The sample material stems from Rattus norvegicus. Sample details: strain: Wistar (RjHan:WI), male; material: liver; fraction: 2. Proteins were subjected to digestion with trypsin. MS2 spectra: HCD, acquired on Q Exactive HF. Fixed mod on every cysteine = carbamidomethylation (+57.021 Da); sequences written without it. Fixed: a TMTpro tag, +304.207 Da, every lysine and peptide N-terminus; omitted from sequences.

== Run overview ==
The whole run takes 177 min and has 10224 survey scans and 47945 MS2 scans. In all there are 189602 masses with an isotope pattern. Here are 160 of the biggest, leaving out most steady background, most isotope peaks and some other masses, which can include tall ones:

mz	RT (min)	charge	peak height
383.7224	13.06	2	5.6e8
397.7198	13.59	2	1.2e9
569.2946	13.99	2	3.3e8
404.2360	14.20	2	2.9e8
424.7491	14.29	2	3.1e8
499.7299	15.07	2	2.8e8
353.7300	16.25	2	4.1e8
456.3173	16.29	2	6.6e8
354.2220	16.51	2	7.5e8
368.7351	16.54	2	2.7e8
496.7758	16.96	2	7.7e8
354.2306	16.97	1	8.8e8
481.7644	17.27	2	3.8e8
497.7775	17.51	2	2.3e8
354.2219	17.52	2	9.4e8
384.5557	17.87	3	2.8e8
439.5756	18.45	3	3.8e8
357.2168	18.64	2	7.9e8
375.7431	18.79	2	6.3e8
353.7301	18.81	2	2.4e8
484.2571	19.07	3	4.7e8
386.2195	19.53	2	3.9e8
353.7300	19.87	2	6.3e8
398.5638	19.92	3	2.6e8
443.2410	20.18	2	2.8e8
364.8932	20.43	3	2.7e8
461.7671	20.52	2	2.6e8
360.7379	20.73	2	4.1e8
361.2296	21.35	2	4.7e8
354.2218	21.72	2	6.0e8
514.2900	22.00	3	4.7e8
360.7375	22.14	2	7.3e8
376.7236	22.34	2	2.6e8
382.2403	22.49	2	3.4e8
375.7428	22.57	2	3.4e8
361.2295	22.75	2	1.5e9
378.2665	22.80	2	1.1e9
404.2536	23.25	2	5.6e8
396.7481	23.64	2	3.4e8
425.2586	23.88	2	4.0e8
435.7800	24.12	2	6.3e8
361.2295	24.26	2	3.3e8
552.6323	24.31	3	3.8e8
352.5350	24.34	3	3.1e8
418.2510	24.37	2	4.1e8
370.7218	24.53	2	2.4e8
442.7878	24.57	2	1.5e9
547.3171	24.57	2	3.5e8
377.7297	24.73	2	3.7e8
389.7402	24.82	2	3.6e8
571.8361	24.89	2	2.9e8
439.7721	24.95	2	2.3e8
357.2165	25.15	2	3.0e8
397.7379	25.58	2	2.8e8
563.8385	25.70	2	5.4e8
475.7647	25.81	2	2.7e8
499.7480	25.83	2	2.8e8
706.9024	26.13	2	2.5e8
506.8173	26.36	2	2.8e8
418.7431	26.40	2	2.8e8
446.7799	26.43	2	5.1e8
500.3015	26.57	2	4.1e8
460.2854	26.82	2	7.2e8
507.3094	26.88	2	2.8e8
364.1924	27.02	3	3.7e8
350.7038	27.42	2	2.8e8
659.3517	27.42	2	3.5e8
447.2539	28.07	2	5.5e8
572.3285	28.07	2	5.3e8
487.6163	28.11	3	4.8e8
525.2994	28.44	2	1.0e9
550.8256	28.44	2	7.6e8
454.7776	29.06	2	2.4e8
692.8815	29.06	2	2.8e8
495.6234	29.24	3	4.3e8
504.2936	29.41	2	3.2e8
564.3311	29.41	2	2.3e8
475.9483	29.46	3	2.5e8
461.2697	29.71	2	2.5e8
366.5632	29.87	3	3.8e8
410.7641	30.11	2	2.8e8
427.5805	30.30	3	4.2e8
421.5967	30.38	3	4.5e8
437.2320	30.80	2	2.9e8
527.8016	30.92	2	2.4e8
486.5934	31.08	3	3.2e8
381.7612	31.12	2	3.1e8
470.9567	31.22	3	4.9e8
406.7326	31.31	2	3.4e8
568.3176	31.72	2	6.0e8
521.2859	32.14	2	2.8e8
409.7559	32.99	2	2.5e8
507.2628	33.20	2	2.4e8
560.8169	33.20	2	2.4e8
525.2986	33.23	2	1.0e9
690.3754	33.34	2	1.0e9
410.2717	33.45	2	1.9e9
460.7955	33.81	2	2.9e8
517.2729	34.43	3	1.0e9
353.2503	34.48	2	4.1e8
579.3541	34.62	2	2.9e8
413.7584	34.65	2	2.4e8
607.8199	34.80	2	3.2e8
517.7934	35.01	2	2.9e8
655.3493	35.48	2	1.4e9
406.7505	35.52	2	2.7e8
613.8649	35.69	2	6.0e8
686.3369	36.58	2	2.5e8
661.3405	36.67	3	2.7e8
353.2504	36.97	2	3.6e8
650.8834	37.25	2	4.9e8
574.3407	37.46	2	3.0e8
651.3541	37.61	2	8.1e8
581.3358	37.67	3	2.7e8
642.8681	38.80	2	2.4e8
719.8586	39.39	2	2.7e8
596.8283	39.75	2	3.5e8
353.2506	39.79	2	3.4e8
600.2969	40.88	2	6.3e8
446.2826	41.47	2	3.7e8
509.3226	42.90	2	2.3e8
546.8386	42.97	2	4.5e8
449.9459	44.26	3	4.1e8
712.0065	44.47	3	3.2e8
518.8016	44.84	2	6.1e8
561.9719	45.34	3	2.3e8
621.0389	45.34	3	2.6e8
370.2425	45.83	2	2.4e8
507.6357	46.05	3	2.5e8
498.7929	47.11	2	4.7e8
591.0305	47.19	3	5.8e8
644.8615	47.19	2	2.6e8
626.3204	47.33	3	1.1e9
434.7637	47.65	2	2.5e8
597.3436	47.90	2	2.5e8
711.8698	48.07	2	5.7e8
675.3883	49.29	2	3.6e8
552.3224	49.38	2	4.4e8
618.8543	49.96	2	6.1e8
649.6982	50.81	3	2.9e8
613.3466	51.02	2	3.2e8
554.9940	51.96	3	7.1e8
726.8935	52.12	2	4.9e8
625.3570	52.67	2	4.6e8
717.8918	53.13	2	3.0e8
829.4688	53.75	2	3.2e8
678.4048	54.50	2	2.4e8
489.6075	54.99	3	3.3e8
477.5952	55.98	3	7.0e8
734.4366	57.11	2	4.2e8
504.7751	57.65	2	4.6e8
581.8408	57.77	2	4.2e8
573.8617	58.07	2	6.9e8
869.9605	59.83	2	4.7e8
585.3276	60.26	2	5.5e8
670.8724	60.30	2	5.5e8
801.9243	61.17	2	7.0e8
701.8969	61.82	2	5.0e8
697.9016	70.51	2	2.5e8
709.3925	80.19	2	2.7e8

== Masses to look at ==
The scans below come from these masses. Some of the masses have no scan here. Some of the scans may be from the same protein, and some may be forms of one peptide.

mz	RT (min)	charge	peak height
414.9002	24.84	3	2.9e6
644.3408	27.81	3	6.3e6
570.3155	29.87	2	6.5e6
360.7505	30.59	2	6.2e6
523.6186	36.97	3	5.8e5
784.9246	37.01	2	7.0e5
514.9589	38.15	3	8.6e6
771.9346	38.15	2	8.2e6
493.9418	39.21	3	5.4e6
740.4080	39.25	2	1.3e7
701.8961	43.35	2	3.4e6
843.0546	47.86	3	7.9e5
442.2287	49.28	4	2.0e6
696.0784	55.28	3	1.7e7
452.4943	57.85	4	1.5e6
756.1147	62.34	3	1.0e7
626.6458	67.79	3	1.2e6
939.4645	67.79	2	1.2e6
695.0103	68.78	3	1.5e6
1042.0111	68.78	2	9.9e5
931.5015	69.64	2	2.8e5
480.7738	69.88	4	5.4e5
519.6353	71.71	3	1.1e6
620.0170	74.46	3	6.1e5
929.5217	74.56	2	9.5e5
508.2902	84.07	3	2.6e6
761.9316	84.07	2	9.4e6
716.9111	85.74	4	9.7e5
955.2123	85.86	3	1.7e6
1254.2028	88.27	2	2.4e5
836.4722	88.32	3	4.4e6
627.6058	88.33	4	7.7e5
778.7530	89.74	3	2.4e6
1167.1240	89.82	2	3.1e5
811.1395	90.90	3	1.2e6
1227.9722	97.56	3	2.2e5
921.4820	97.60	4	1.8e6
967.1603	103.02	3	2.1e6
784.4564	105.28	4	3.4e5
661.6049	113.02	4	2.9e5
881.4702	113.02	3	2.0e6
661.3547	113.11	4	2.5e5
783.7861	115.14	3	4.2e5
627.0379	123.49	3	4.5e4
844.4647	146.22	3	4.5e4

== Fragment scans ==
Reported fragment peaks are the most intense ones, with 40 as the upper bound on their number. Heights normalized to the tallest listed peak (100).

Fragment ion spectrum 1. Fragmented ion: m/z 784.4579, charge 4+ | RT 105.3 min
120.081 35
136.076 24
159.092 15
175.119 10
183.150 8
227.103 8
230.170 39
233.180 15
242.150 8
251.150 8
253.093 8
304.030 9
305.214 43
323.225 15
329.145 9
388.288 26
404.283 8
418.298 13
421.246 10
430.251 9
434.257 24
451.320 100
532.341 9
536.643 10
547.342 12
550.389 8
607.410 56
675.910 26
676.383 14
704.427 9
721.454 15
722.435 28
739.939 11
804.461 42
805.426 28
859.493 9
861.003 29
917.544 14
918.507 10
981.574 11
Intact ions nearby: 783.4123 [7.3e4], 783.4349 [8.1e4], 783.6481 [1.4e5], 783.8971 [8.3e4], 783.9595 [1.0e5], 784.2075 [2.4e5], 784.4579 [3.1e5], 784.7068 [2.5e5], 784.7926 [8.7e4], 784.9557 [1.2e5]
Assignments: 451.320 y1, 550.389 y2, 607.410 y3, 722.435 y4, 859.493 y5, 430.251 y5^2, 434.257 b1, 547.342 b2, 676.383 b3, 805.426 b4, 918.507 b5, 675.910 b6^2, 739.939 b7^2, 804.461 b8^2, 861.003 b9^2, 917.544 b10^2, 981.574 b11^2, 704.427 y4-H2O, 242.150 int. IQ, 251.150 int. IH, 253.093 int. HN[+0.9840], 329.145 int. QAE, 305.214 tag ion
Possible peptides:
1. EIEELKQELIQAEIHN[+0.9840]GVK with an M+1 precursor, probability 85%
Protein: Aminoacyl tRNA synthetase complex-interacting multifunctional protein 1 (Aimp1, Q4G079)

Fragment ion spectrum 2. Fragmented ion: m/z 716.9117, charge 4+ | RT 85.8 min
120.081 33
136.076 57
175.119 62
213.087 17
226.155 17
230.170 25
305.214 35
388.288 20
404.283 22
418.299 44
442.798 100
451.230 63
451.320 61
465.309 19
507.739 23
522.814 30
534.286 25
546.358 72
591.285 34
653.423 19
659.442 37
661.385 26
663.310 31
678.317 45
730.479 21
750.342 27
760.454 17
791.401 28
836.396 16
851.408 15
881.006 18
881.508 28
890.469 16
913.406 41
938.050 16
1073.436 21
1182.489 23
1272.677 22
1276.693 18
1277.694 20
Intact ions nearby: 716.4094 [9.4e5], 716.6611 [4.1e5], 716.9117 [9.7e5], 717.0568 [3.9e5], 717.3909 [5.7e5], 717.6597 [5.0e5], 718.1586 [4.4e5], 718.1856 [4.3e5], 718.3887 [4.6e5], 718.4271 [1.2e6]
Assignments: 175.119 y1, 591.285 y7, 678.317 y8, 791.401 y9, 890.469 y10, 404.283 b1, 661.385 b3, 760.454 b4, 653.423 b6^2, 881.006 b11^2, 305.214 tag ion, 881.508 b11^2 13C
Possible peptides:
1. VQEVLKEPDGGLVVLSGGGTSGR with an M+2 precursor, probability 90%
Protein: Glucokinase regulatory protein (Gckr, Q07071)

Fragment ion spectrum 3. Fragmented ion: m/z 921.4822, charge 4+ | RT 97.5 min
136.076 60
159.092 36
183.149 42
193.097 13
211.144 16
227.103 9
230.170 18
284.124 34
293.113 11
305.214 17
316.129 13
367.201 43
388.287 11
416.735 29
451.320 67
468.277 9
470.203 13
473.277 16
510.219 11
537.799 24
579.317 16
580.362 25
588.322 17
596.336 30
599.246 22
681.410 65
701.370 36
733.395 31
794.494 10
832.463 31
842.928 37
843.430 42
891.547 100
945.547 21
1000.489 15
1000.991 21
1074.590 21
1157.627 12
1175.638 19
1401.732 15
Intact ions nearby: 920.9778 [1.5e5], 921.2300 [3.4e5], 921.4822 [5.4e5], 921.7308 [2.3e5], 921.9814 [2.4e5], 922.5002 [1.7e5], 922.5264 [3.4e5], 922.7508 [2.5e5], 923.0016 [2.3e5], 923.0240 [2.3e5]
Assignments: 451.320 y1, 580.362 y2, 681.410 y3, 794.494 y4, 891.547 y5, 468.277 b1, 596.336 b2, 733.395 b3, 367.201 b3^2, 832.463 b4, 416.735 b4^2, 945.547 b5, 473.277 b5^2, 1074.590 b6, 537.799 b6^2, 1175.638 b7, 588.322 b7^2, 1401.732 b9, 701.370 b9^2, 842.928 b12^2, 1000.489 b14^2, 1157.627 b7-H2O, 183.149 int. PI-CO, 211.144 int. PI, 227.103 int. PE, 284.124 int. EPG, 293.113 int. YE, 316.129 int. EW, 470.203 int. PGEW, 510.219 int. PEPGE, 599.246 int. PGEWE, 136.076 immonium Y, 159.092 immonium W, 305.214 tag ion, 843.430 b12^2 13C, 1000.991 b14^2 13C
Possible peptides:
1. YQHVIETPEPGEWELSGYEAAVPITEK with an M+2 precursor, probability 99%
Protein: Glucokinase regulatory protein (Gckr, Q07071)

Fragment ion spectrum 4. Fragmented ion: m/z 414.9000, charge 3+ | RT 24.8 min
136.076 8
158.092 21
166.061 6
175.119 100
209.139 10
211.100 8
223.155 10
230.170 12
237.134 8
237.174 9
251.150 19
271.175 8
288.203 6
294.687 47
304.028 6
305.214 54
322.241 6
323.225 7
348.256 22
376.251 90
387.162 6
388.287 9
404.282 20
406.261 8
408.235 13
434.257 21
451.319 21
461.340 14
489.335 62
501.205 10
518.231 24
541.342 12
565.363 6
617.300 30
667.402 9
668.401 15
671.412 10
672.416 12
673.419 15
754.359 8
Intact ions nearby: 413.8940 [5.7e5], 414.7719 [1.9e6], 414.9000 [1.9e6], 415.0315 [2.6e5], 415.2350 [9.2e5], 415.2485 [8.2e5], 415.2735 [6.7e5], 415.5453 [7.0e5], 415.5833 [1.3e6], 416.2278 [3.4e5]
Assignments: 175.119 y1, 518.231 y4, 617.300 y5, 754.359 y6, 376.251 b1, 489.335 b2, 158.092 y1-NH3, 387.162 y3-NH3, 501.205 y4-NH3, 348.256 a1, 461.340 a2, 209.139 int. HV-CO, 223.155 int. LH-CO, 237.134 int. HV, 251.150 int. LH, 305.214 tag ion
Possible peptides:
1. ALHVNNDR, probability 99%
Protein: Pre-mRNA-processing-splicing factor 8 (Prpf8, G3V6H2)

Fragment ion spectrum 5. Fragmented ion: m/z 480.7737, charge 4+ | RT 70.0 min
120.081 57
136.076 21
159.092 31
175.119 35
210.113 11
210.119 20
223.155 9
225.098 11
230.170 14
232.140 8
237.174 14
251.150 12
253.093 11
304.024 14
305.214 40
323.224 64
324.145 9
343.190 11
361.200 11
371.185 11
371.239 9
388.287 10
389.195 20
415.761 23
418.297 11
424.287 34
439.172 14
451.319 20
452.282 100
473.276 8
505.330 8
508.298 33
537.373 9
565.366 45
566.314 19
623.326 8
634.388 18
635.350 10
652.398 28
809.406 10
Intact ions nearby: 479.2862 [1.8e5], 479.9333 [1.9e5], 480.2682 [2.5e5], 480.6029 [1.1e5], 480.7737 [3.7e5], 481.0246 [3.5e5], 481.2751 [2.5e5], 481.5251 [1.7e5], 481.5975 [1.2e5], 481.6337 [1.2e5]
Assignments: 451.319 y1, 452.282 b1, 565.366 b2, 424.287 a1, 537.373 a2, 120.081 immonium F, 136.076 immonium Y, 305.214 tag ion
Possible peptides:
1. FLGDYVENLNK, probability 35%
Protein: Vacuolar protein sorting 13 homolog C (Vps13c, A0A8I5ZMR7), if the peptide is right

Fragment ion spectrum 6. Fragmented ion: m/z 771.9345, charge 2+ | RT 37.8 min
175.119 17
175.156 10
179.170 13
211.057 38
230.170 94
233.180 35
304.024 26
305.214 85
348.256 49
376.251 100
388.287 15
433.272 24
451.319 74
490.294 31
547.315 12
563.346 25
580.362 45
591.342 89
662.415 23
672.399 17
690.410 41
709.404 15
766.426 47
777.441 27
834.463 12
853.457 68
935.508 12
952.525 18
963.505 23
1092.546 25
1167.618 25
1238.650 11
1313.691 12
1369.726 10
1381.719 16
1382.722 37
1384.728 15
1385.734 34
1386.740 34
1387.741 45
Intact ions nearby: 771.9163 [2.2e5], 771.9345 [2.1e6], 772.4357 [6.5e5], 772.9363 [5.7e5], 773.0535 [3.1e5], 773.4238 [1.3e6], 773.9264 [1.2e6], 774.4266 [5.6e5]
Assignments: 451.319 y1, 580.362 y2, 709.404 y3, 766.426 y4, 853.457 y5, 952.525 y6, 1167.618 y9, 376.251 b1, 433.272 b2, 490.294 b3, 591.342 b4, 690.410 b5, 777.441 b6, 834.463 b7, 963.505 b8, 1092.546 b9, 672.399 b5-H2O, 348.256 a1, 563.346 a4, 662.415 a5, 935.508 a8, 305.214 tag ion
Possible peptides:
1. AGGTVSGEEK, probability 99%
Protein: Acylamino-acid-releasing enzyme (Apeh, P13676)

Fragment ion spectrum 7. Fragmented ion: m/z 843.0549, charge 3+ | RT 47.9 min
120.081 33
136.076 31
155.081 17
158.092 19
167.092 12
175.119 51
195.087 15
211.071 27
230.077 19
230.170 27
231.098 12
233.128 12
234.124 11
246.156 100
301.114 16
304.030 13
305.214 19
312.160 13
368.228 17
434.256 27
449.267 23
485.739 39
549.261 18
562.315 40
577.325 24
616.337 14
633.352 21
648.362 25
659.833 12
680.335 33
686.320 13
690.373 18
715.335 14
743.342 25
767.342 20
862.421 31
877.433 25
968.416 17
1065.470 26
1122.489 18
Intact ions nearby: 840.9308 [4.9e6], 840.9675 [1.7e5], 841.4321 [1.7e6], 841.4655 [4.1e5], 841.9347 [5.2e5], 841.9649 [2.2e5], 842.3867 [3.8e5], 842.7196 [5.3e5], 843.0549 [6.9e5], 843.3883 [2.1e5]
Assignments: 449.267 b2, 577.325 b4, 648.362 b5, 767.342 y7-H2O, 120.081 immonium F, 136.076 immonium Y, 305.214 tag ion
Possible peptides:
1. GSGAAGDYIYSSCFTCTFSLG with an M+2 precursor, probability 50%
2. NCTTSMCTAEQFRCRSGR with an M+1 precursor, probability 15%
Different peptides fit this precursor.
Protein: Small nuclear ribonucleoprotein E (Snrpe, A0A8I6AA88), if the peptide is right

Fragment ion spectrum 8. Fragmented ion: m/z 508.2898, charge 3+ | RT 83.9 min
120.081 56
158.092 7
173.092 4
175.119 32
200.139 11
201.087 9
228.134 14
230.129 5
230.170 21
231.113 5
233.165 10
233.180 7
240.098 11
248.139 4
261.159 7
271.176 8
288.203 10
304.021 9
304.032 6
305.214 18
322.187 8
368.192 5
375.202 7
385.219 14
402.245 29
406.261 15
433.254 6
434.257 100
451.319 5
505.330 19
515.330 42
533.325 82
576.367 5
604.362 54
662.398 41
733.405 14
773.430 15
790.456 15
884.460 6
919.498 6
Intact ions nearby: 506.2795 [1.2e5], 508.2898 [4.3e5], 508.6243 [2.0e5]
Assignments: 175.119 y1, 288.203 y2, 402.245 y3, 515.330 y4, 662.398 y5, 790.456 y6, 919.498 y7, 434.257 b1, 533.325 b2, 604.362 b3, 733.405 b4, 158.092 y1-NH3, 271.176 y2-NH3, 385.219 y3-NH3, 773.430 y6-NH3, 406.261 a1, 505.330 a2, 576.367 a3, 173.092 int. AE-CO, 200.139 int. LN-CO, 201.087 int. AE, 228.134 int. LN, 233.165 int. FL-CO, 261.159 int. FL, 375.202 int. FLN, 120.081 immonium F, 305.214 tag ion
Possible peptides:
1. EVAEQFLNIR, probability 99%
Protein: Cytochrome b-c1 complex subunit 2, mitochondrial (Uqcrc2, P32551)

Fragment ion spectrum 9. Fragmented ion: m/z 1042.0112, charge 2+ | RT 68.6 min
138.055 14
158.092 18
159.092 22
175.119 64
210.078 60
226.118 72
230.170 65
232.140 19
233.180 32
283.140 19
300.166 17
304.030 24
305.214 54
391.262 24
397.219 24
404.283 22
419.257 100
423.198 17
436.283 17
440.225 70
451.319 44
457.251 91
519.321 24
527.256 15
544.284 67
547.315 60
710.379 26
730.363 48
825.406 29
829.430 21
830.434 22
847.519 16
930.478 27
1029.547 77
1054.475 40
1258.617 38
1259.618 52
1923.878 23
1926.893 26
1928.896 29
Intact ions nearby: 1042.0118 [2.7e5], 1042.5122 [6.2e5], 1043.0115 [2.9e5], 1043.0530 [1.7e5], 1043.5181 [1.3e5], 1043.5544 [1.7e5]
Assignments: 175.119 y1, 232.140 y2, 457.251 y4, 544.284 y5, 730.363 y6, 829.430 y7, 930.478 y8, 1029.547 y9, 1258.617 y11, 419.257 b1, 547.315 b2, 710.379 b3, 825.406 b4, 1054.475 b6, 158.092 y1-NH3, 440.225 y4-NH3, 527.256 y5-NH3, 391.262 a1, 519.321 a2, 226.118 int. PQ, 283.140 int. PQG, 159.092 immonium W, 305.214 tag ion, 830.434 y7 13C, 1259.618 y11 13C
Possible peptides:
1. NQYDNDVTVWSPQGR, probability 99%
Protein: Proteasome subunit alpha type-1 (Psma1, P18420)

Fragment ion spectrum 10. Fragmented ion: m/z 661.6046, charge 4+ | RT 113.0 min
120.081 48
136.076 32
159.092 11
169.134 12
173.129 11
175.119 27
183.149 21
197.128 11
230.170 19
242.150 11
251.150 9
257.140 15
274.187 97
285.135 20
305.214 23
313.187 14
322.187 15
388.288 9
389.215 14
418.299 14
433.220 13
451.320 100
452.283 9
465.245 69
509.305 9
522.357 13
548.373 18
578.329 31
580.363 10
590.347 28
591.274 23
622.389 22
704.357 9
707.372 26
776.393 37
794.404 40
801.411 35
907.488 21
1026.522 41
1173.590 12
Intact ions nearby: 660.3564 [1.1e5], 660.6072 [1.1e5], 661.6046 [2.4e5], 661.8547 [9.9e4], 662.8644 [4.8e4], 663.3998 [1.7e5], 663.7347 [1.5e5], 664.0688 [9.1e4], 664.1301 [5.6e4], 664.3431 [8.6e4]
Assignments: 175.119 y1, 274.187 y2, 389.215 y3, 591.274 y5, 704.357 y6, 801.411 y7, 1026.522 y9, 1173.590 y10, 465.245 b1, 578.329 b2, 707.372 b3, 794.404 b4, 907.488 b5, 776.393 b4-H2O, 242.150 int. LQ, 251.150 int. IH, 257.140 int. HF-CO, 285.135 int. HF, 313.187 int. LQA, 322.187 int. AIH, 120.081 immonium F, 305.214 tag ion
Possible peptides:
1. CIESLLQAIHFPQPLSDDVR with an M+1 precursor, probability 99%
Protein: Glucokinase regulatory protein (Gckr, Q07071)

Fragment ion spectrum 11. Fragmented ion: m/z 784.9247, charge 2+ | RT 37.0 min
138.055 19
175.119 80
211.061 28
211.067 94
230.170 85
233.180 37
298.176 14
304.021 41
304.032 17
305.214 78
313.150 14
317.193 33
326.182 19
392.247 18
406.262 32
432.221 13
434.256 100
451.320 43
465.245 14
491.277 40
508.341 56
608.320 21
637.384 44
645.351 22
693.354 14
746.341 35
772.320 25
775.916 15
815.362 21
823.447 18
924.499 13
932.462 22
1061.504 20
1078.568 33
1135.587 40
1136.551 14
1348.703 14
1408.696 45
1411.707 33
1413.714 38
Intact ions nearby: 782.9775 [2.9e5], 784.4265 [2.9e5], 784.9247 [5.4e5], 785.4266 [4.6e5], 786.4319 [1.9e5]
Assignments: 451.320 y1, 508.341 y2, 637.384 y3, 823.447 y5, 924.499 y6, 1078.568 y8, 1135.587 y9, 434.256 b1, 491.277 b2, 645.351 b4, 932.462 b7, 1061.504 b8, 406.262 a1, 775.916 precursor-H2O^2, 313.150 int. GPGT, 305.214 tag ion
Possible peptides:
1. EGPGTGEEGK, probability 99%
Protein: Exocyst complex component 8 (Exoc8, O54924)

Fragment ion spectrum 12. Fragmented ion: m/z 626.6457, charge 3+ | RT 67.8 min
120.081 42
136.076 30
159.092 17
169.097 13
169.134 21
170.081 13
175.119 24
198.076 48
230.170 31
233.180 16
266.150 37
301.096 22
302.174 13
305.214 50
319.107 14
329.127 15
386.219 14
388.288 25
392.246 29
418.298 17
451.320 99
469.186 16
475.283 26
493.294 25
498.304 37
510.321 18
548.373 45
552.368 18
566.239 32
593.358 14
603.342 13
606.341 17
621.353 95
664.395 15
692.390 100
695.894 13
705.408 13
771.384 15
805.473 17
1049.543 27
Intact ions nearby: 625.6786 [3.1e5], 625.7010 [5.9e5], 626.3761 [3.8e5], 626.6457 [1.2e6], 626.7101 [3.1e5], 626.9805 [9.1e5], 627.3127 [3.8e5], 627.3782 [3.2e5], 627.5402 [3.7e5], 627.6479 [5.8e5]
Assignments: 392.246 b1, 493.294 b2, 621.353 b3, 692.390 b4, 805.473 b5, 1049.543 b7, 475.283 b2-H2O, 603.342 b3-H2O, 593.358 a3, 664.395 a4, 266.150 int. PPA, 301.096 int. CGT-H2O, 319.107 int. CGT, 329.127 int. PAC, 305.214 tag ion
Possible peptides:
1. STQALEDPPACGTLN, probability 90%
Protein: Glucokinase regulatory protein (Gckr, Q07071)

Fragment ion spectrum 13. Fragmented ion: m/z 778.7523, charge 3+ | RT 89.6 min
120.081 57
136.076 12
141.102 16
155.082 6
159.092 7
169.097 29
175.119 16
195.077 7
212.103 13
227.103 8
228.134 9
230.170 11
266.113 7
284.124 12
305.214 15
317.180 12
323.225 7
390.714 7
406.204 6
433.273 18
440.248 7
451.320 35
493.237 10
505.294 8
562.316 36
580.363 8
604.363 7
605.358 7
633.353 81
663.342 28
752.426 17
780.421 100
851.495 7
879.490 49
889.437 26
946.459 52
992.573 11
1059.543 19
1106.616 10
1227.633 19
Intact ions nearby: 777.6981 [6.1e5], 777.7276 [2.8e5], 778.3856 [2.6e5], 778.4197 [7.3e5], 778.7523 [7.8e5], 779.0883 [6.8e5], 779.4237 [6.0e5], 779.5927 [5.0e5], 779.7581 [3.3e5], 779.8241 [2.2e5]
Assignments: 175.119 y1, 406.204 y4, 493.237 y5, 663.342 y7, 889.437 y9, 946.459 y10, 1059.543 y11, 1227.633 y13, 433.273 b1, 562.316 b2, 633.353 b3, 780.421 b4, 879.490 b5, 992.573 b6, 1106.616 b7, 605.358 a3, 752.426 a4, 851.495 a5, 141.102 int. PA-CO, 155.082 int. GP, 169.097 int. PA, 212.103 int. NP, 227.103 int. PE, 228.134 int. LN, 266.113 int. GPE-H2O, 284.124 int. GPE, 120.081 immonium F, 305.214 tag ion
Possible peptides:
1. QEAFVLNPAIGPEGLSGSSR with an M+1 precursor, probability 99%
Protein: Glucokinase regulatory protein (Gckr, Q07071)

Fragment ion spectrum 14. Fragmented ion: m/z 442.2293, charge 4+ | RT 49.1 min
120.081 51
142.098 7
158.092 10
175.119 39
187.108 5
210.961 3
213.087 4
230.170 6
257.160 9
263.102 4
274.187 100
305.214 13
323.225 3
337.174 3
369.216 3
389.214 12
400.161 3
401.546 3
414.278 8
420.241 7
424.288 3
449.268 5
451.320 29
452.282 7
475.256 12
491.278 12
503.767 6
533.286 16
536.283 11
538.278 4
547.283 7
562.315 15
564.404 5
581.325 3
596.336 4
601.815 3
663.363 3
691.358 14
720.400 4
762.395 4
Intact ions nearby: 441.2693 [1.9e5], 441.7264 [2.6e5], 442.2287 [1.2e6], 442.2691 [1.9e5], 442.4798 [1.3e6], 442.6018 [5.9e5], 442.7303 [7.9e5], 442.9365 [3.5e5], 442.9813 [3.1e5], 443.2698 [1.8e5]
Assignments: 175.119 y1, 274.187 y2, 389.214 y3, 536.283 y4, 337.174 y5^2, 452.282 b1, 581.325 b2, 369.216 b3^2, 475.256 b5^2, 503.767 b6^2, 547.283 b7^2, 158.092 y1-NH3, 257.160 y2-NH3, 720.400 b3-NH3, 538.278 b7-H2O^2, 424.288 a1, 213.087 int. PD, 263.102 int. FD, 400.161 int. HFD, 120.081 immonium F, 305.214 tag ion
Possible peptides:
1. FERPDGSHFDVR, probability 99%
Protein: DNA polymerase delta interacting protein 2 (Poldip2, A0A8I6A984)

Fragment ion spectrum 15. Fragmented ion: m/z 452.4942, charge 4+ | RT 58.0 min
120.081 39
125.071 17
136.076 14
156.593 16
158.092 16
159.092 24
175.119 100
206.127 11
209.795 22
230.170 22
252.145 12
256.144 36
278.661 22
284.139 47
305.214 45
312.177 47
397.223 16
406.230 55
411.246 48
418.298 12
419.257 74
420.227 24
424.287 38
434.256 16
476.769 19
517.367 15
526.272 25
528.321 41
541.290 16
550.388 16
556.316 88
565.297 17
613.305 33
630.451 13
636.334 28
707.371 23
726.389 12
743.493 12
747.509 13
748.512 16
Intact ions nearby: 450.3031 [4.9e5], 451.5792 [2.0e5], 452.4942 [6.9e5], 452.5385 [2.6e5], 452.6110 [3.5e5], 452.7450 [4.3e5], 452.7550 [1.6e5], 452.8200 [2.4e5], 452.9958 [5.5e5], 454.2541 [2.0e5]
Assignments: 175.119 y1, 312.177 y2, 156.593 y2^2, 411.246 y3, 206.127 y3^2, 526.272 y4, 613.305 y5, 726.389 y6, 419.257 b1, 556.316 b2, 278.661 b2^2, 420.227 b4^2, 476.769 b5^2, 541.290 b6^2, 158.092 y1-NH3, 528.321 a2, 256.144 int. PW-CO, 284.139 int. PW, 397.223 int. PWL, 159.092 immonium W, 305.214 tag ion
Possible peptides:
1. NHPWLELSDVHR, probability 99%
Protein: DNA polymerase delta interacting protein 2 (Poldip2, A0A8I6A984)

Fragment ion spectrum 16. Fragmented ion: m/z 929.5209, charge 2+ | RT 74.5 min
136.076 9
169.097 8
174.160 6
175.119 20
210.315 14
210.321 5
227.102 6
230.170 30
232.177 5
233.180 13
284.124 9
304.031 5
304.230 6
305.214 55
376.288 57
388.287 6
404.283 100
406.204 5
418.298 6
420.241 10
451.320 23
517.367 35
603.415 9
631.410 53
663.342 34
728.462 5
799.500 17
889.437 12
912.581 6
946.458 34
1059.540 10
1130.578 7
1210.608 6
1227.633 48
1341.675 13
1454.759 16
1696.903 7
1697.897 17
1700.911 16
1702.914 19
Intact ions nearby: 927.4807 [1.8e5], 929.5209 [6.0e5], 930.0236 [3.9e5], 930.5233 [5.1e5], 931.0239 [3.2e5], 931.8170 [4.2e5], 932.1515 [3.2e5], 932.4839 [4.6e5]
Assignments: 175.119 y1, 406.204 y4, 663.342 y7, 889.437 y9, 946.458 y10, 1059.540 y11, 1130.578 y12, 1227.633 y13, 1341.675 y14, 1454.759 y15, 404.283 b1, 517.367 b2, 631.410 b3, 728.462 b4, 799.500 b5, 912.581 b6, 1210.608 y13-NH3, 376.288 a1, 603.415 a3, 169.097 int. PA, 227.102 int. PE, 284.124 int. GPE, 305.214 tag ion
Possible peptides:
1. VLNPAIGPEGLSGSSR, probability 99%
Protein: Glucokinase regulatory protein (Gckr, Q07071)

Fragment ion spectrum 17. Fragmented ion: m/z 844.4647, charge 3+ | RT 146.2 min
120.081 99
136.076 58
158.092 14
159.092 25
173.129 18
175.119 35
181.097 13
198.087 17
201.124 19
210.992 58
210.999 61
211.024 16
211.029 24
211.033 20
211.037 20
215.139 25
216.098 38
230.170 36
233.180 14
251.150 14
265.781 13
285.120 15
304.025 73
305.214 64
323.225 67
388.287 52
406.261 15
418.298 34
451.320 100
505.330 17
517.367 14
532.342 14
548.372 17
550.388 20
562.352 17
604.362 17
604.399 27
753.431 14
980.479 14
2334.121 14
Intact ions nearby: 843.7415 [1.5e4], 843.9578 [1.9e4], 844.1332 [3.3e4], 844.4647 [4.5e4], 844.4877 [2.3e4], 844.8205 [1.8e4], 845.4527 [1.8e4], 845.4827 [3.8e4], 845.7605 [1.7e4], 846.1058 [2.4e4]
Assignments: none made
Possible peptides: unknown

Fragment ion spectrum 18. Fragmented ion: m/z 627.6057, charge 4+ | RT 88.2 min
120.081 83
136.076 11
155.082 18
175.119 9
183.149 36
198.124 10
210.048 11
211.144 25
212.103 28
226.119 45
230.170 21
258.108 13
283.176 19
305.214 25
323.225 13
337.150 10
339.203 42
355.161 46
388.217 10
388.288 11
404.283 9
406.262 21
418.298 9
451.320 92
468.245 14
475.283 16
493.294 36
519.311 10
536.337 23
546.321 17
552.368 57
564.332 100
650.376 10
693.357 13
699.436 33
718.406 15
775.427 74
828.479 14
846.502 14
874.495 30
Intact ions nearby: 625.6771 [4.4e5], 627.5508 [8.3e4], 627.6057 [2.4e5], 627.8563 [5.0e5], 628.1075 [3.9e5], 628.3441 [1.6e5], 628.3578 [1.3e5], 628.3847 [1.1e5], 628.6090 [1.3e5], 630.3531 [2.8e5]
Assignments: 451.320 y1, 552.368 y2, 699.436 y3, 828.479 y4, 406.262 b1, 493.294 b2, 564.332 b3, 718.406 b5, 775.427 b6, 874.495 b7, 475.283 b2-H2O, 546.321 b3-H2O, 536.337 a3, 846.502 a7, 155.082 int. PG, 183.149 int. PL-CO, 198.124 int. QP-CO, 211.144 int. PL, 212.103 int. PGG, 226.119 int. QP, 258.108 int. QE, 337.150 int. PQE-H2O, 339.203 int. PLQ, 355.161 int. PQE, 468.245 int. PQEL, 693.357 int. PLQPQE, 120.081 immonium F, 305.214 tag ion
Possible peptides:
1. TSAPGGVPLQPQELEFTK, probability 99%
Protein: Cytochrome b-c1 complex subunit 2, mitochondrial (Uqcrc2, P32551)

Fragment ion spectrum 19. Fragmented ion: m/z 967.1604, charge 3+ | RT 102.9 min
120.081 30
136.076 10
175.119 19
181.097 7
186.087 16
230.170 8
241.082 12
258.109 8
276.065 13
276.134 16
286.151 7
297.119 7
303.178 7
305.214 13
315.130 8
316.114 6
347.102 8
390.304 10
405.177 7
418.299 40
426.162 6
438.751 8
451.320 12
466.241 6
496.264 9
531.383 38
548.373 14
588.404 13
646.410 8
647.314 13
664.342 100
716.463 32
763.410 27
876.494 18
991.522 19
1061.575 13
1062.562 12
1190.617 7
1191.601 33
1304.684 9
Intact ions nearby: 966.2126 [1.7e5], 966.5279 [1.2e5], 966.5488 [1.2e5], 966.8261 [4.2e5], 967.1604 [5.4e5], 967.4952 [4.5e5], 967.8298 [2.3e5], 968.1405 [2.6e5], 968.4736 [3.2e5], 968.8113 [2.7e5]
Assignments: 175.119 y1, 303.178 y2, 466.241 y3, 664.342 y5, 763.410 y6, 438.751 y7^2, 1061.575 y9, 1190.617 y10, 418.299 b1, 531.383 b2, 588.404 b3, 716.463 b4, 876.494 b5, 991.522 b6, 1062.562 b7, 1191.601 b8, 1304.684 b9, 286.151 y2-NH3, 647.314 y5-NH3, 390.304 a1, 186.087 int. GQ, 258.109 int. QE, 276.065 int. CD, 276.134 int. FQ, 297.119 int. EGQ-H2O, 315.130 int. EGQ, 316.114 int. DAE, 347.102 int. CDA, 405.177 int. FQE, 120.081 immonium F, 136.076 immonium Y, 305.214 tag ion
Possible peptides:
1. LLGQCDAEIFQEEGQIVPTYQR with an M+1 precursor, probability 99%
Protein: Glucokinase regulatory protein (Gckr, Q07071)

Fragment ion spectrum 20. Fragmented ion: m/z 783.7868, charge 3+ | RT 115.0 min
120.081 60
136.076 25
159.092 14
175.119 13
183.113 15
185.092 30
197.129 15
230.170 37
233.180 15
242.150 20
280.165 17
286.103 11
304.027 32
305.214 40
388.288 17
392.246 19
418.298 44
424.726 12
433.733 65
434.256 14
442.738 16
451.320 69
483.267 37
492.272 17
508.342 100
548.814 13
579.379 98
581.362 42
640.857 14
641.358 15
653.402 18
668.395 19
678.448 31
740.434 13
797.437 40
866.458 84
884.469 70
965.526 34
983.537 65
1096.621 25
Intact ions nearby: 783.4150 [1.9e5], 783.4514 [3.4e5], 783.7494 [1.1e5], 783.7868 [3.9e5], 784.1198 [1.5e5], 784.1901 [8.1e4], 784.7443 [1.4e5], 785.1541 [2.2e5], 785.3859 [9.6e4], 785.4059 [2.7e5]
Assignments: 451.320 y1, 508.342 y2, 579.379 y3, 678.448 y4, 418.298 b1, 581.362 b2, 668.395 b3, 797.437 b4, 884.469 b5, 983.537 b6, 1096.621 b7, 866.458 b5-H2O, 965.526 b6-H2O, 242.150 int. LQ, 136.076 immonium Y, 305.214 tag ion
Possible peptides:
1. LYSESVLTTMLQVAGK with an M+1 precursor, probability 99%
Protein: Glucokinase regulatory protein (Gckr, Q07071)

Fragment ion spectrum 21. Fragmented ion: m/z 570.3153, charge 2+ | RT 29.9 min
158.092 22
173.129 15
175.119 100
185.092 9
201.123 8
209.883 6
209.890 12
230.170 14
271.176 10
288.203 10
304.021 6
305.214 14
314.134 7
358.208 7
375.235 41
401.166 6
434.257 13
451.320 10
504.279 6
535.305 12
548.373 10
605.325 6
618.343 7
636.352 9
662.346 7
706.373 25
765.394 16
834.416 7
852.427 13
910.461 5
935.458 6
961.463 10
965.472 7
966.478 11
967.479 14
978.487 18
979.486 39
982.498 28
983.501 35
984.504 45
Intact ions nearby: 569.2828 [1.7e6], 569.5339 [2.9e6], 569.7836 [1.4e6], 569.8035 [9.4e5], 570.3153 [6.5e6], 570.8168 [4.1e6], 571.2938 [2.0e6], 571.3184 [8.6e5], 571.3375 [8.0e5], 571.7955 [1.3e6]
Assignments: 175.119 y1, 288.203 y2, 375.235 y3, 504.279 y4, 605.325 y5, 706.373 y6, 434.257 b1, 535.305 b2, 636.352 b3, 765.394 b4, 852.427 b5, 158.092 y1-NH3, 271.176 y2-NH3, 358.208 y3-NH3, 618.343 b3-H2O, 834.416 b5-H2O, 173.129 int. SI-CO, 201.123 int. SI, 305.214 tag ion
Possible peptides:
1. ETTESIR, probability 99%
Protein: DNA polymerase delta interacting protein 2 (Poldip2, A0A8I6A984)

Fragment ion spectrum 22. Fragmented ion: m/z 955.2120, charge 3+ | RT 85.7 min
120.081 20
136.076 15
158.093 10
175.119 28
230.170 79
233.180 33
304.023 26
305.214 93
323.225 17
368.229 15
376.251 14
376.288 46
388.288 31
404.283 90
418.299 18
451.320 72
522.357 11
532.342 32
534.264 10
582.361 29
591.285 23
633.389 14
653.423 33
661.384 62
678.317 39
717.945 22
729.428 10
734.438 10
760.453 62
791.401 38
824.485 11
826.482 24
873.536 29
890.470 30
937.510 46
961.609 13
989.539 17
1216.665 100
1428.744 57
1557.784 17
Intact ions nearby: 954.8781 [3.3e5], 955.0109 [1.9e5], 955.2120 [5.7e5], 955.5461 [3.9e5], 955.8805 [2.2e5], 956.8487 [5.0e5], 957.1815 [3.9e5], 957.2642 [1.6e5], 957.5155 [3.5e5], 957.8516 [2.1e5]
Assignments: 175.119 y1, 534.264 y6, 591.285 y7, 678.317 y8, 791.401 y9, 890.470 y10, 989.539 y11, 1216.665 y14, 1428.744 y16, 1557.784 y17, 404.283 b1, 532.342 b2, 661.384 b3, 760.453 b4, 873.536 b5, 653.423 b6^2, 717.945 b7^2, 158.093 y1-NH3, 376.288 a1, 633.389 a3, 305.214 tag ion
Possible peptides:
1. VQEVLKEPDGGLVVLSGGGTSGR with an M+1 precursor, probability 99%
Protein: Glucokinase regulatory protein (Gckr, Q07071)

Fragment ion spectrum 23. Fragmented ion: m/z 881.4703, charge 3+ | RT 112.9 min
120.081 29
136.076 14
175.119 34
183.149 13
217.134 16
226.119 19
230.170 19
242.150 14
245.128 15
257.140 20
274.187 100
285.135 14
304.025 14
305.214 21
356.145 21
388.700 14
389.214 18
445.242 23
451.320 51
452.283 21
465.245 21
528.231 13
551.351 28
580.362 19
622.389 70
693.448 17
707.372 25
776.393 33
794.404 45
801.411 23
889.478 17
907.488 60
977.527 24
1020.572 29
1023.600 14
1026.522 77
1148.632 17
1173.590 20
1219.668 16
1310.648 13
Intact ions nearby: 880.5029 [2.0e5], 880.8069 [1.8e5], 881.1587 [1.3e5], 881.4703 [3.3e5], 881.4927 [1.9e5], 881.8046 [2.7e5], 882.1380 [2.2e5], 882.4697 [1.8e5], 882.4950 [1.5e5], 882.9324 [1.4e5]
Assignments: 175.119 y1, 274.187 y2, 389.214 y3, 801.411 y7, 1026.522 y9, 1173.590 y10, 1310.648 y11, 465.245 b1, 707.372 b3, 794.404 b4, 907.488 b5, 1020.572 b6, 1148.632 b7, 1219.668 b8, 776.393 b4-H2O, 889.478 b5-H2O, 217.134 int. FP-CO, 226.119 int. PQ, 242.150 int. LQ, 245.128 int. FP, 257.140 int. HF-CO, 285.135 int. HF, 528.231 int. PLSDD, 120.081 immonium F, 305.214 tag ion
Possible peptides:
1. CIESLLQAIHFPQPLSDDVR, probability 99%
Protein: Glucokinase regulatory protein (Gckr, Q07071)

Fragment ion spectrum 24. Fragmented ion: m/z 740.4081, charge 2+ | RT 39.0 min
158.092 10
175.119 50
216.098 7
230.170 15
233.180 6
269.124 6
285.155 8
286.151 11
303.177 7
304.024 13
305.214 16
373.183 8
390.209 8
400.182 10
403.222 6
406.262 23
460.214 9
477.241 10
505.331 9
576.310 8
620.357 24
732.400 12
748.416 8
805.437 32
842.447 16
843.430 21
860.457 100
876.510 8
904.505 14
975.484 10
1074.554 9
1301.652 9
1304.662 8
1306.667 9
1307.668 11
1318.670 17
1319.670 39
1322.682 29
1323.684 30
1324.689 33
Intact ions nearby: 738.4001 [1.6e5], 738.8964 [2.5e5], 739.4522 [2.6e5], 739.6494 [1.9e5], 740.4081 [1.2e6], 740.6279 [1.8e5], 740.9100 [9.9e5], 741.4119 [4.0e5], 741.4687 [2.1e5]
Assignments: 175.119 y1, 303.177 y2, 390.209 y3, 477.241 y4, 576.310 y5, 732.400 y7, 860.457 y8, 975.484 y9, 1074.554 y10, 406.262 b1, 505.331 b2, 620.357 b3, 748.416 b4, 805.437 b5, 904.505 b6, 158.092 y1-NH3, 286.151 y2-NH3, 373.183 y3-NH3, 460.214 y4-NH3, 842.447 y8-H2O, 843.430 y8-NH3, 876.510 a6, 216.098 int. SQ, 285.155 int. QGV, 400.182 int. VDQG, 305.214 tag ion
Possible peptides:
1. TVDQGVVSSQR, probability 99%
Protein: Glucokinase regulatory protein (Gckr, Q07071)

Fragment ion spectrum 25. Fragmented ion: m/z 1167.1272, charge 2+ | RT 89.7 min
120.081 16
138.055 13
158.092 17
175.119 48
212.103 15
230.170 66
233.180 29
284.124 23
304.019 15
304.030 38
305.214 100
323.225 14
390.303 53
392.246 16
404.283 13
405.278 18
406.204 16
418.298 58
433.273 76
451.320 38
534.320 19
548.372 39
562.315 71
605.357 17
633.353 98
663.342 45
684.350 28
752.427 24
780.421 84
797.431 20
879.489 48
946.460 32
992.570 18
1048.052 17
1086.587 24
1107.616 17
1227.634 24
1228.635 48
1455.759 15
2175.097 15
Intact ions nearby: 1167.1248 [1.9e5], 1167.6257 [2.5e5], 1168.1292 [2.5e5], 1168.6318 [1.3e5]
Against scan 16, this peptide measures about 475.21 Da heavier. Recurring here: that scan's y1, y4, y7, y10 and y13. Shifted by that mass: that scan's b1 to 879.489 (b5 here), b2 to 992.570 (b6 here).
Assignments: 175.119 y1, 406.204 y4, 663.342 y7, 946.460 y10, 1227.634 y13, 433.273 b1, 562.315 b2, 633.353 b3, 780.421 b4, 879.489 b5, 992.570 b6, 158.092 y1-NH3, 405.278 a1, 534.320 a2, 605.357 a3, 752.427 a4, 212.103 int. NP, 284.124 int. GPE, 120.081 immonium F, 305.214 tag ion
Possible peptides:
1. QEAFVLNPAIGPEGLSGSSR, probability 99%
Protein: Glucokinase regulatory protein (Gckr, Q07071)

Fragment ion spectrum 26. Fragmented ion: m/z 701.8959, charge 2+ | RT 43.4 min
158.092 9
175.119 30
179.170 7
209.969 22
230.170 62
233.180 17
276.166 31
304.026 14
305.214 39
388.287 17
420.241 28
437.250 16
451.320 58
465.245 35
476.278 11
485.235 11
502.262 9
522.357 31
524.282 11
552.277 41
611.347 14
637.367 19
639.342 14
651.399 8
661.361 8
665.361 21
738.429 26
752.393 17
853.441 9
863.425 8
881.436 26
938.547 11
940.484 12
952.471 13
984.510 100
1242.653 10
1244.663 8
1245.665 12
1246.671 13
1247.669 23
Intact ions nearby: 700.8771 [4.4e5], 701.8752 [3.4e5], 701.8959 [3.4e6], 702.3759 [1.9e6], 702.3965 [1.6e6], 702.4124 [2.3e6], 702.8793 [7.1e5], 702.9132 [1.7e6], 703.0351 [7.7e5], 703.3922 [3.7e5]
Assignments: 451.320 y1, 522.357 y2, 651.399 y3, 738.429 y4, 938.547 y6, 465.245 b1, 552.277 b2, 665.361 b3, 752.393 b4, 881.436 b5, 952.471 b6, 863.425 b5-H2O, 437.250 a1, 524.282 a2, 637.367 a3, 853.441 a5, 305.214 tag ion
Possible peptides:
1. CSISEAK, probability 99%
Protein: Glucokinase regulatory protein (Gckr, Q07071)

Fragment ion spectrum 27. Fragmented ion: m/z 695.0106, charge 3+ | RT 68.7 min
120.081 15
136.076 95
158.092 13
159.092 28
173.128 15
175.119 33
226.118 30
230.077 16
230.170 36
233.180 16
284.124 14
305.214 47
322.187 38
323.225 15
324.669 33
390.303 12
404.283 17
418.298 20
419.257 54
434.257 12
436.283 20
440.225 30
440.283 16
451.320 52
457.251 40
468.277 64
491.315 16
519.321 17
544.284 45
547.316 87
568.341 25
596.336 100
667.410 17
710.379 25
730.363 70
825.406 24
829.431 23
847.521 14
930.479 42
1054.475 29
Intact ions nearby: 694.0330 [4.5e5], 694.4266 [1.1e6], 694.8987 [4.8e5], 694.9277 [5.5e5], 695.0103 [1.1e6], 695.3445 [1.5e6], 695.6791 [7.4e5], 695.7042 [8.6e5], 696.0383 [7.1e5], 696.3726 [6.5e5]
Same neutral mass as scan 9, at another charge and at about the same time. Recurring here: that scan's b4, b6, y1, y4, y5, y6, y7 and y8.
Assignments: 175.119 y1, 457.251 y4, 544.284 y5, 730.363 y6, 829.431 y7, 930.479 y8, 419.257 b1, 547.316 b2, 710.379 b3, 825.406 b4, 1054.475 b6, 158.092 y1-NH3, 440.225 y4-NH3, 519.321 a2, 226.118 int. PQ, 230.077 int. DN, 136.076 immonium Y, 159.092 immonium W, 305.214 tag ion
Possible peptides:
1. NQYDNDVTVWSPQGR, probability 99%
Protein: Proteasome subunit alpha type-1 (Psma1, P18420)

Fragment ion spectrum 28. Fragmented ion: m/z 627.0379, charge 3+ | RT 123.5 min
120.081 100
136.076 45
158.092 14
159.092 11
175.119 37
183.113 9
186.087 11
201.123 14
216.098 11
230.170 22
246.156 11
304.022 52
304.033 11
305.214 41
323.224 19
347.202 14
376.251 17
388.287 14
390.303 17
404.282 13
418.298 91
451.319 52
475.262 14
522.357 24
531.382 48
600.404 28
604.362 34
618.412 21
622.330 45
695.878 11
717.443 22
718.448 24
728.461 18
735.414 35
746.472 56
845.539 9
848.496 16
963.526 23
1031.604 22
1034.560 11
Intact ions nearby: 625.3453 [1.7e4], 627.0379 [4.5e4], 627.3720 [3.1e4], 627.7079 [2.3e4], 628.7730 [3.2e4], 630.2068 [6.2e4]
Assignments: 175.119 y1, 246.156 y2, 347.202 y3, 475.262 y4, 622.330 y5, 735.414 y6, 848.496 y7, 963.526 y8, 1034.560 y9, 418.298 b1, 531.382 b2, 618.412 b3, 746.472 b4, 845.539 b5, 1031.604 b7, 158.092 y1-NH3, 600.404 b3-H2O, 728.461 b4-H2O, 390.303 a1, 183.113 int. LS-H2O, 201.123 int. LS, 216.098 int. SQ, 120.081 immonium F, 305.214 tag ion
Possible peptides:
1. LLSQVADILFQTAR, probability 99%
Protein: Uridine 5'-monophosphate synthase (Umps, A0ABK0M2N2)

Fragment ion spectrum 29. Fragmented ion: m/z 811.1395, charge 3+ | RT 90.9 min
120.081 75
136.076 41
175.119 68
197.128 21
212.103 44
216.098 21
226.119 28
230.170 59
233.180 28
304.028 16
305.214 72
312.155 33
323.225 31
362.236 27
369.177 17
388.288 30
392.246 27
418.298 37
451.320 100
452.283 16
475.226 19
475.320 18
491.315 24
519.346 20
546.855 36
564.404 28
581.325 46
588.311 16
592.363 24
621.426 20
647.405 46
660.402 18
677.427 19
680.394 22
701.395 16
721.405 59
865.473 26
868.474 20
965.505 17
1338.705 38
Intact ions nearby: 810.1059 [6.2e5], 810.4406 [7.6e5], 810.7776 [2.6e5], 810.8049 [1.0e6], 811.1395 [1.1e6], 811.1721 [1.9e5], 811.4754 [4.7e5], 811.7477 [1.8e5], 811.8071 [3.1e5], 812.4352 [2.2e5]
Assignments: 175.119 y1, 475.226 y5, 588.311 y6, 701.395 y7, 965.505 y9, 1338.705 y12, 362.236 b1, 475.320 b2, 660.402 b4, 546.855 b5^2, 136.076 immonium Y, 305.214 tag ion
Possible peptides:
1. GLGQKPLYTYLIAGGDR with an M+1 precursor, probability 99%
Protein: Glucokinase regulatory protein (Gckr, Q07071)

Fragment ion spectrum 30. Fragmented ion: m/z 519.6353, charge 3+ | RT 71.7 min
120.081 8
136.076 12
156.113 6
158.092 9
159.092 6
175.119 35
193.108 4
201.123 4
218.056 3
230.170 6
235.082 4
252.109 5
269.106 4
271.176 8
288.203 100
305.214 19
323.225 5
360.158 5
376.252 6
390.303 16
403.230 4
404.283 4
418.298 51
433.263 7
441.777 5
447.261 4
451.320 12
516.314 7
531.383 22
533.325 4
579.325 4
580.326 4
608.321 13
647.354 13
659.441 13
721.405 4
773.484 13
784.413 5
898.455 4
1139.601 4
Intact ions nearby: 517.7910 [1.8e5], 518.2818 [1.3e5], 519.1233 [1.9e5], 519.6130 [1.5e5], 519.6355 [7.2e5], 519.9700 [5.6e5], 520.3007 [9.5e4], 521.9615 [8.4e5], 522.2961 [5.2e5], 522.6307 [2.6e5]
Assignments: 175.119 y1, 288.203 y2, 403.230 y3, 516.314 y4, 647.354 y5, 784.413 y6, 898.455 y7, 1139.601 y9, 418.298 b1, 531.383 b2, 659.441 b3, 773.484 b4, 158.092 y1-NH3, 271.176 y2-NH3, 447.261 b5-NH3^2, 390.303 a1, 252.109 int. NH, 269.106 int. HM, 360.158 int. MLD, 305.214 tag ion
Possible peptides:
1. ILQNHMLDLR, probability 99%
Protein: Glucokinase regulatory protein (Gckr, Q07071)

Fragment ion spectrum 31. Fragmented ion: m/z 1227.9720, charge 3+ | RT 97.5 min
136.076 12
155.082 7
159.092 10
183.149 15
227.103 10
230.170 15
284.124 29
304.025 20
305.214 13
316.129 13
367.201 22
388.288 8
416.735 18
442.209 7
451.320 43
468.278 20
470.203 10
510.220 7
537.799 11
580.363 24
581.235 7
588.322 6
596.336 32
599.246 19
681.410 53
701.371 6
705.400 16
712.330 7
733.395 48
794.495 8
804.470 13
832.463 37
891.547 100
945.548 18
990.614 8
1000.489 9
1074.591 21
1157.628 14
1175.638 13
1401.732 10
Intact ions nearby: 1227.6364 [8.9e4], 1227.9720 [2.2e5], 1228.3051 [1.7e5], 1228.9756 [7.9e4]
Assignments: 451.320 y1, 580.363 y2, 681.410 y3, 794.495 y4, 891.547 y5, 990.614 y6, 468.278 b1, 596.336 b2, 733.395 b3, 367.201 b3^2, 832.463 b4, 416.735 b4^2, 945.548 b5, 1074.591 b6, 537.799 b6^2, 1175.638 b7, 588.322 b7^2, 1401.732 b9, 701.371 b9^2, 1000.489 b14^2, 1157.628 b7-H2O, 705.400 a3, 804.470 a4, 155.082 int. PG, 227.103 int. PE, 284.124 int. EPG, 316.129 int. EW, 470.203 int. PGEW, 510.220 int. PEPGE, 599.246 int. PGEWE, 712.330 int. PGEWEL, 136.076 immonium Y, 159.092 immonium W, 305.214 tag ion
Possible peptides:
1. YQHVIETPEPGEWELSGYEAAVPITEK with an M+1 precursor, probability 99%
Protein: Glucokinase regulatory protein (Gckr, Q07071)

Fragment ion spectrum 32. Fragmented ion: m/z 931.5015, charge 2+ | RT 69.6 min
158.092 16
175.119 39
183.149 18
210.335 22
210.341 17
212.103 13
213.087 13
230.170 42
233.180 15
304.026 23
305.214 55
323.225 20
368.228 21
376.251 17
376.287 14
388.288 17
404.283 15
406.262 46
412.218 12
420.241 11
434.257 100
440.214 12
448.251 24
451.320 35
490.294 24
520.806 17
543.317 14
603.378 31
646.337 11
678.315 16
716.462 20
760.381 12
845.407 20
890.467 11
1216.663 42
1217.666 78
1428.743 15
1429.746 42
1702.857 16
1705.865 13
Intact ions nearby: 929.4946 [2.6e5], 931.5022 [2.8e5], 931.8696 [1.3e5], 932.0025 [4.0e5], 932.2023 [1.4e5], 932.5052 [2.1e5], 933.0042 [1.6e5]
Assignments: 175.119 y1, 678.315 y8, 890.467 y10, 1216.663 y14, 1428.743 y16, 434.257 b1, 646.337 b3, 760.381 b5, 158.092 y1-NH3, 406.262 a1, 440.214 int. PDGGL, 305.214 tag ion
Possible peptides:
1. EPDGGLVVLSGGGTSGR, probability 90%
Protein: Glucokinase regulatory protein (Gckr, Q07071)

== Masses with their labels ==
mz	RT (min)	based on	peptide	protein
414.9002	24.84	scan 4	ALHVNNDR	Prpf8
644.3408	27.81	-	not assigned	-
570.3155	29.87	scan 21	ETTESIR	Poldip2
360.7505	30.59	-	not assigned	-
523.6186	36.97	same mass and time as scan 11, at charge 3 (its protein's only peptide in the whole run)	EGPGTGEEGK	Exoc8 (rests on one peptide)
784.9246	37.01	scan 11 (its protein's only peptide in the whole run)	EGPGTGEEGK	Exoc8 (rests on one peptide)
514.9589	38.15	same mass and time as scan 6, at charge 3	AGGTVSGEEK	Apeh
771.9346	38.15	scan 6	AGGTVSGEEK	Apeh
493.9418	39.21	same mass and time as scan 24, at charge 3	TVDQGVVSSQR	Gckr
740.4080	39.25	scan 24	TVDQGVVSSQR	Gckr
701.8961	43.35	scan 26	CSISEAK	Gckr
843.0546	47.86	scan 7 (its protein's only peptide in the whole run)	GSGAAGDYIYSSCFTCTFSLG with an M+2 precursor (only a guess)	Snrpe, if the peptide is right (rests on one peptide)
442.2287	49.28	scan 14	FERPDGSHFDVR	Poldip2
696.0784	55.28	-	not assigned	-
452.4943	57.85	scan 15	NHPWLELSDVHR	Poldip2
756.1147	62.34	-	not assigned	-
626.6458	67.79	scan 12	STQALEDPPACGTLN	Gckr
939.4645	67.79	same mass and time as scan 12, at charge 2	STQALEDPPACGTLN	Gckr
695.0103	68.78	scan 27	NQYDNDVTVWSPQGR	Psma1
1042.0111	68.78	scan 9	NQYDNDVTVWSPQGR	Psma1
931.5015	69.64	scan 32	EPDGGLVVLSGGGTSGR	Gckr
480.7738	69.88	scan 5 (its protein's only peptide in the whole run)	FLGDYVENLNK (only a guess)	Vps13c, if the peptide is right (rests on one peptide)
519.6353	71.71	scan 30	ILQNHMLDLR	Gckr
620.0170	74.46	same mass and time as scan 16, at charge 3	VLNPAIGPEGLSGSSR	Gckr
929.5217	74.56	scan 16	VLNPAIGPEGLSGSSR	Gckr
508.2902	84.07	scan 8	EVAEQFLNIR	Uqcrc2
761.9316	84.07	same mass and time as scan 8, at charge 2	EVAEQFLNIR	Uqcrc2
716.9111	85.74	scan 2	VQEVLKEPDGGLVVLSGGGTSGR with an M+2 precursor	Gckr
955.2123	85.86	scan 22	VQEVLKEPDGGLVVLSGGGTSGR with an M+1 precursor	Gckr
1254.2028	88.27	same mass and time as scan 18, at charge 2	TSAPGGVPLQPQELEFTK	Uqcrc2
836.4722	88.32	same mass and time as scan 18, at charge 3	TSAPGGVPLQPQELEFTK	Uqcrc2
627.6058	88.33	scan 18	TSAPGGVPLQPQELEFTK	Uqcrc2
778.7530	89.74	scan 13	QEAFVLNPAIGPEGLSGSSR with an M+1 precursor	Gckr
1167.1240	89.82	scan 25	QEAFVLNPAIGPEGLSGSSR	Gckr
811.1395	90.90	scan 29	GLGQKPLYTYLIAGGDR with an M+1 precursor	Gckr
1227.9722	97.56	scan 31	YQHVIETPEPGEWELSGYEAAVPITEK with an M+1 precursor	Gckr
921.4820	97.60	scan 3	YQHVIETPEPGEWELSGYEAAVPITEK with an M+2 precursor	Gckr
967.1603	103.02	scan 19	LLGQCDAEIFQEEGQIVPTYQR with an M+1 precursor	Gckr
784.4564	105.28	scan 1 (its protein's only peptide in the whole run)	EIEELKQELIQAEIHN[+0.9840]GVK with an M+1 precursor	Aimp1 (rests on one peptide)
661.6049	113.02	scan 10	CIESLLQAIHFPQPLSDDVR with an M+1 precursor	Gckr
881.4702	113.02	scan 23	CIESLLQAIHFPQPLSDDVR	Gckr
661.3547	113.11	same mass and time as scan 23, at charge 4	CIESLLQAIHFPQPLSDDVR	Gckr
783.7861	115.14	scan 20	LYSESVLTTMLQVAGK with an M+1 precursor	Gckr
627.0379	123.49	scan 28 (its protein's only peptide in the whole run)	LLSQVADILFQTAR	Umps (rests on one peptide)
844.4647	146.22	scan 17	not assigned	-

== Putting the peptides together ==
- Scans 2, 3, 10, 12, 13, 16, 19, 20, 22, 23, 24, 25, 26, 29, 30, 31 and 32: 13 peptides of Glucokinase regulatory protein (Gckr, Q07071). These scans cover residues 7-33, 52-112, 127-143, 240-259, 280-290, 500-509, 534-553, 582-588 and 613-627 of its 627 residues.
- Scans 8 and 18: 2 peptides of Cytochrome b-c1 complex subunit 2, mitochondrial (Uqcrc2, P32551). These scans cover residues 24-41 and 231-240 of its 452 residues.
- Scans 14, 15 and 21: 3 peptides of DNA polymerase delta interacting protein 2 (Poldip2, A0A8I6A984). These scans cover residues 253-271 and 365-376 of its 397 residues.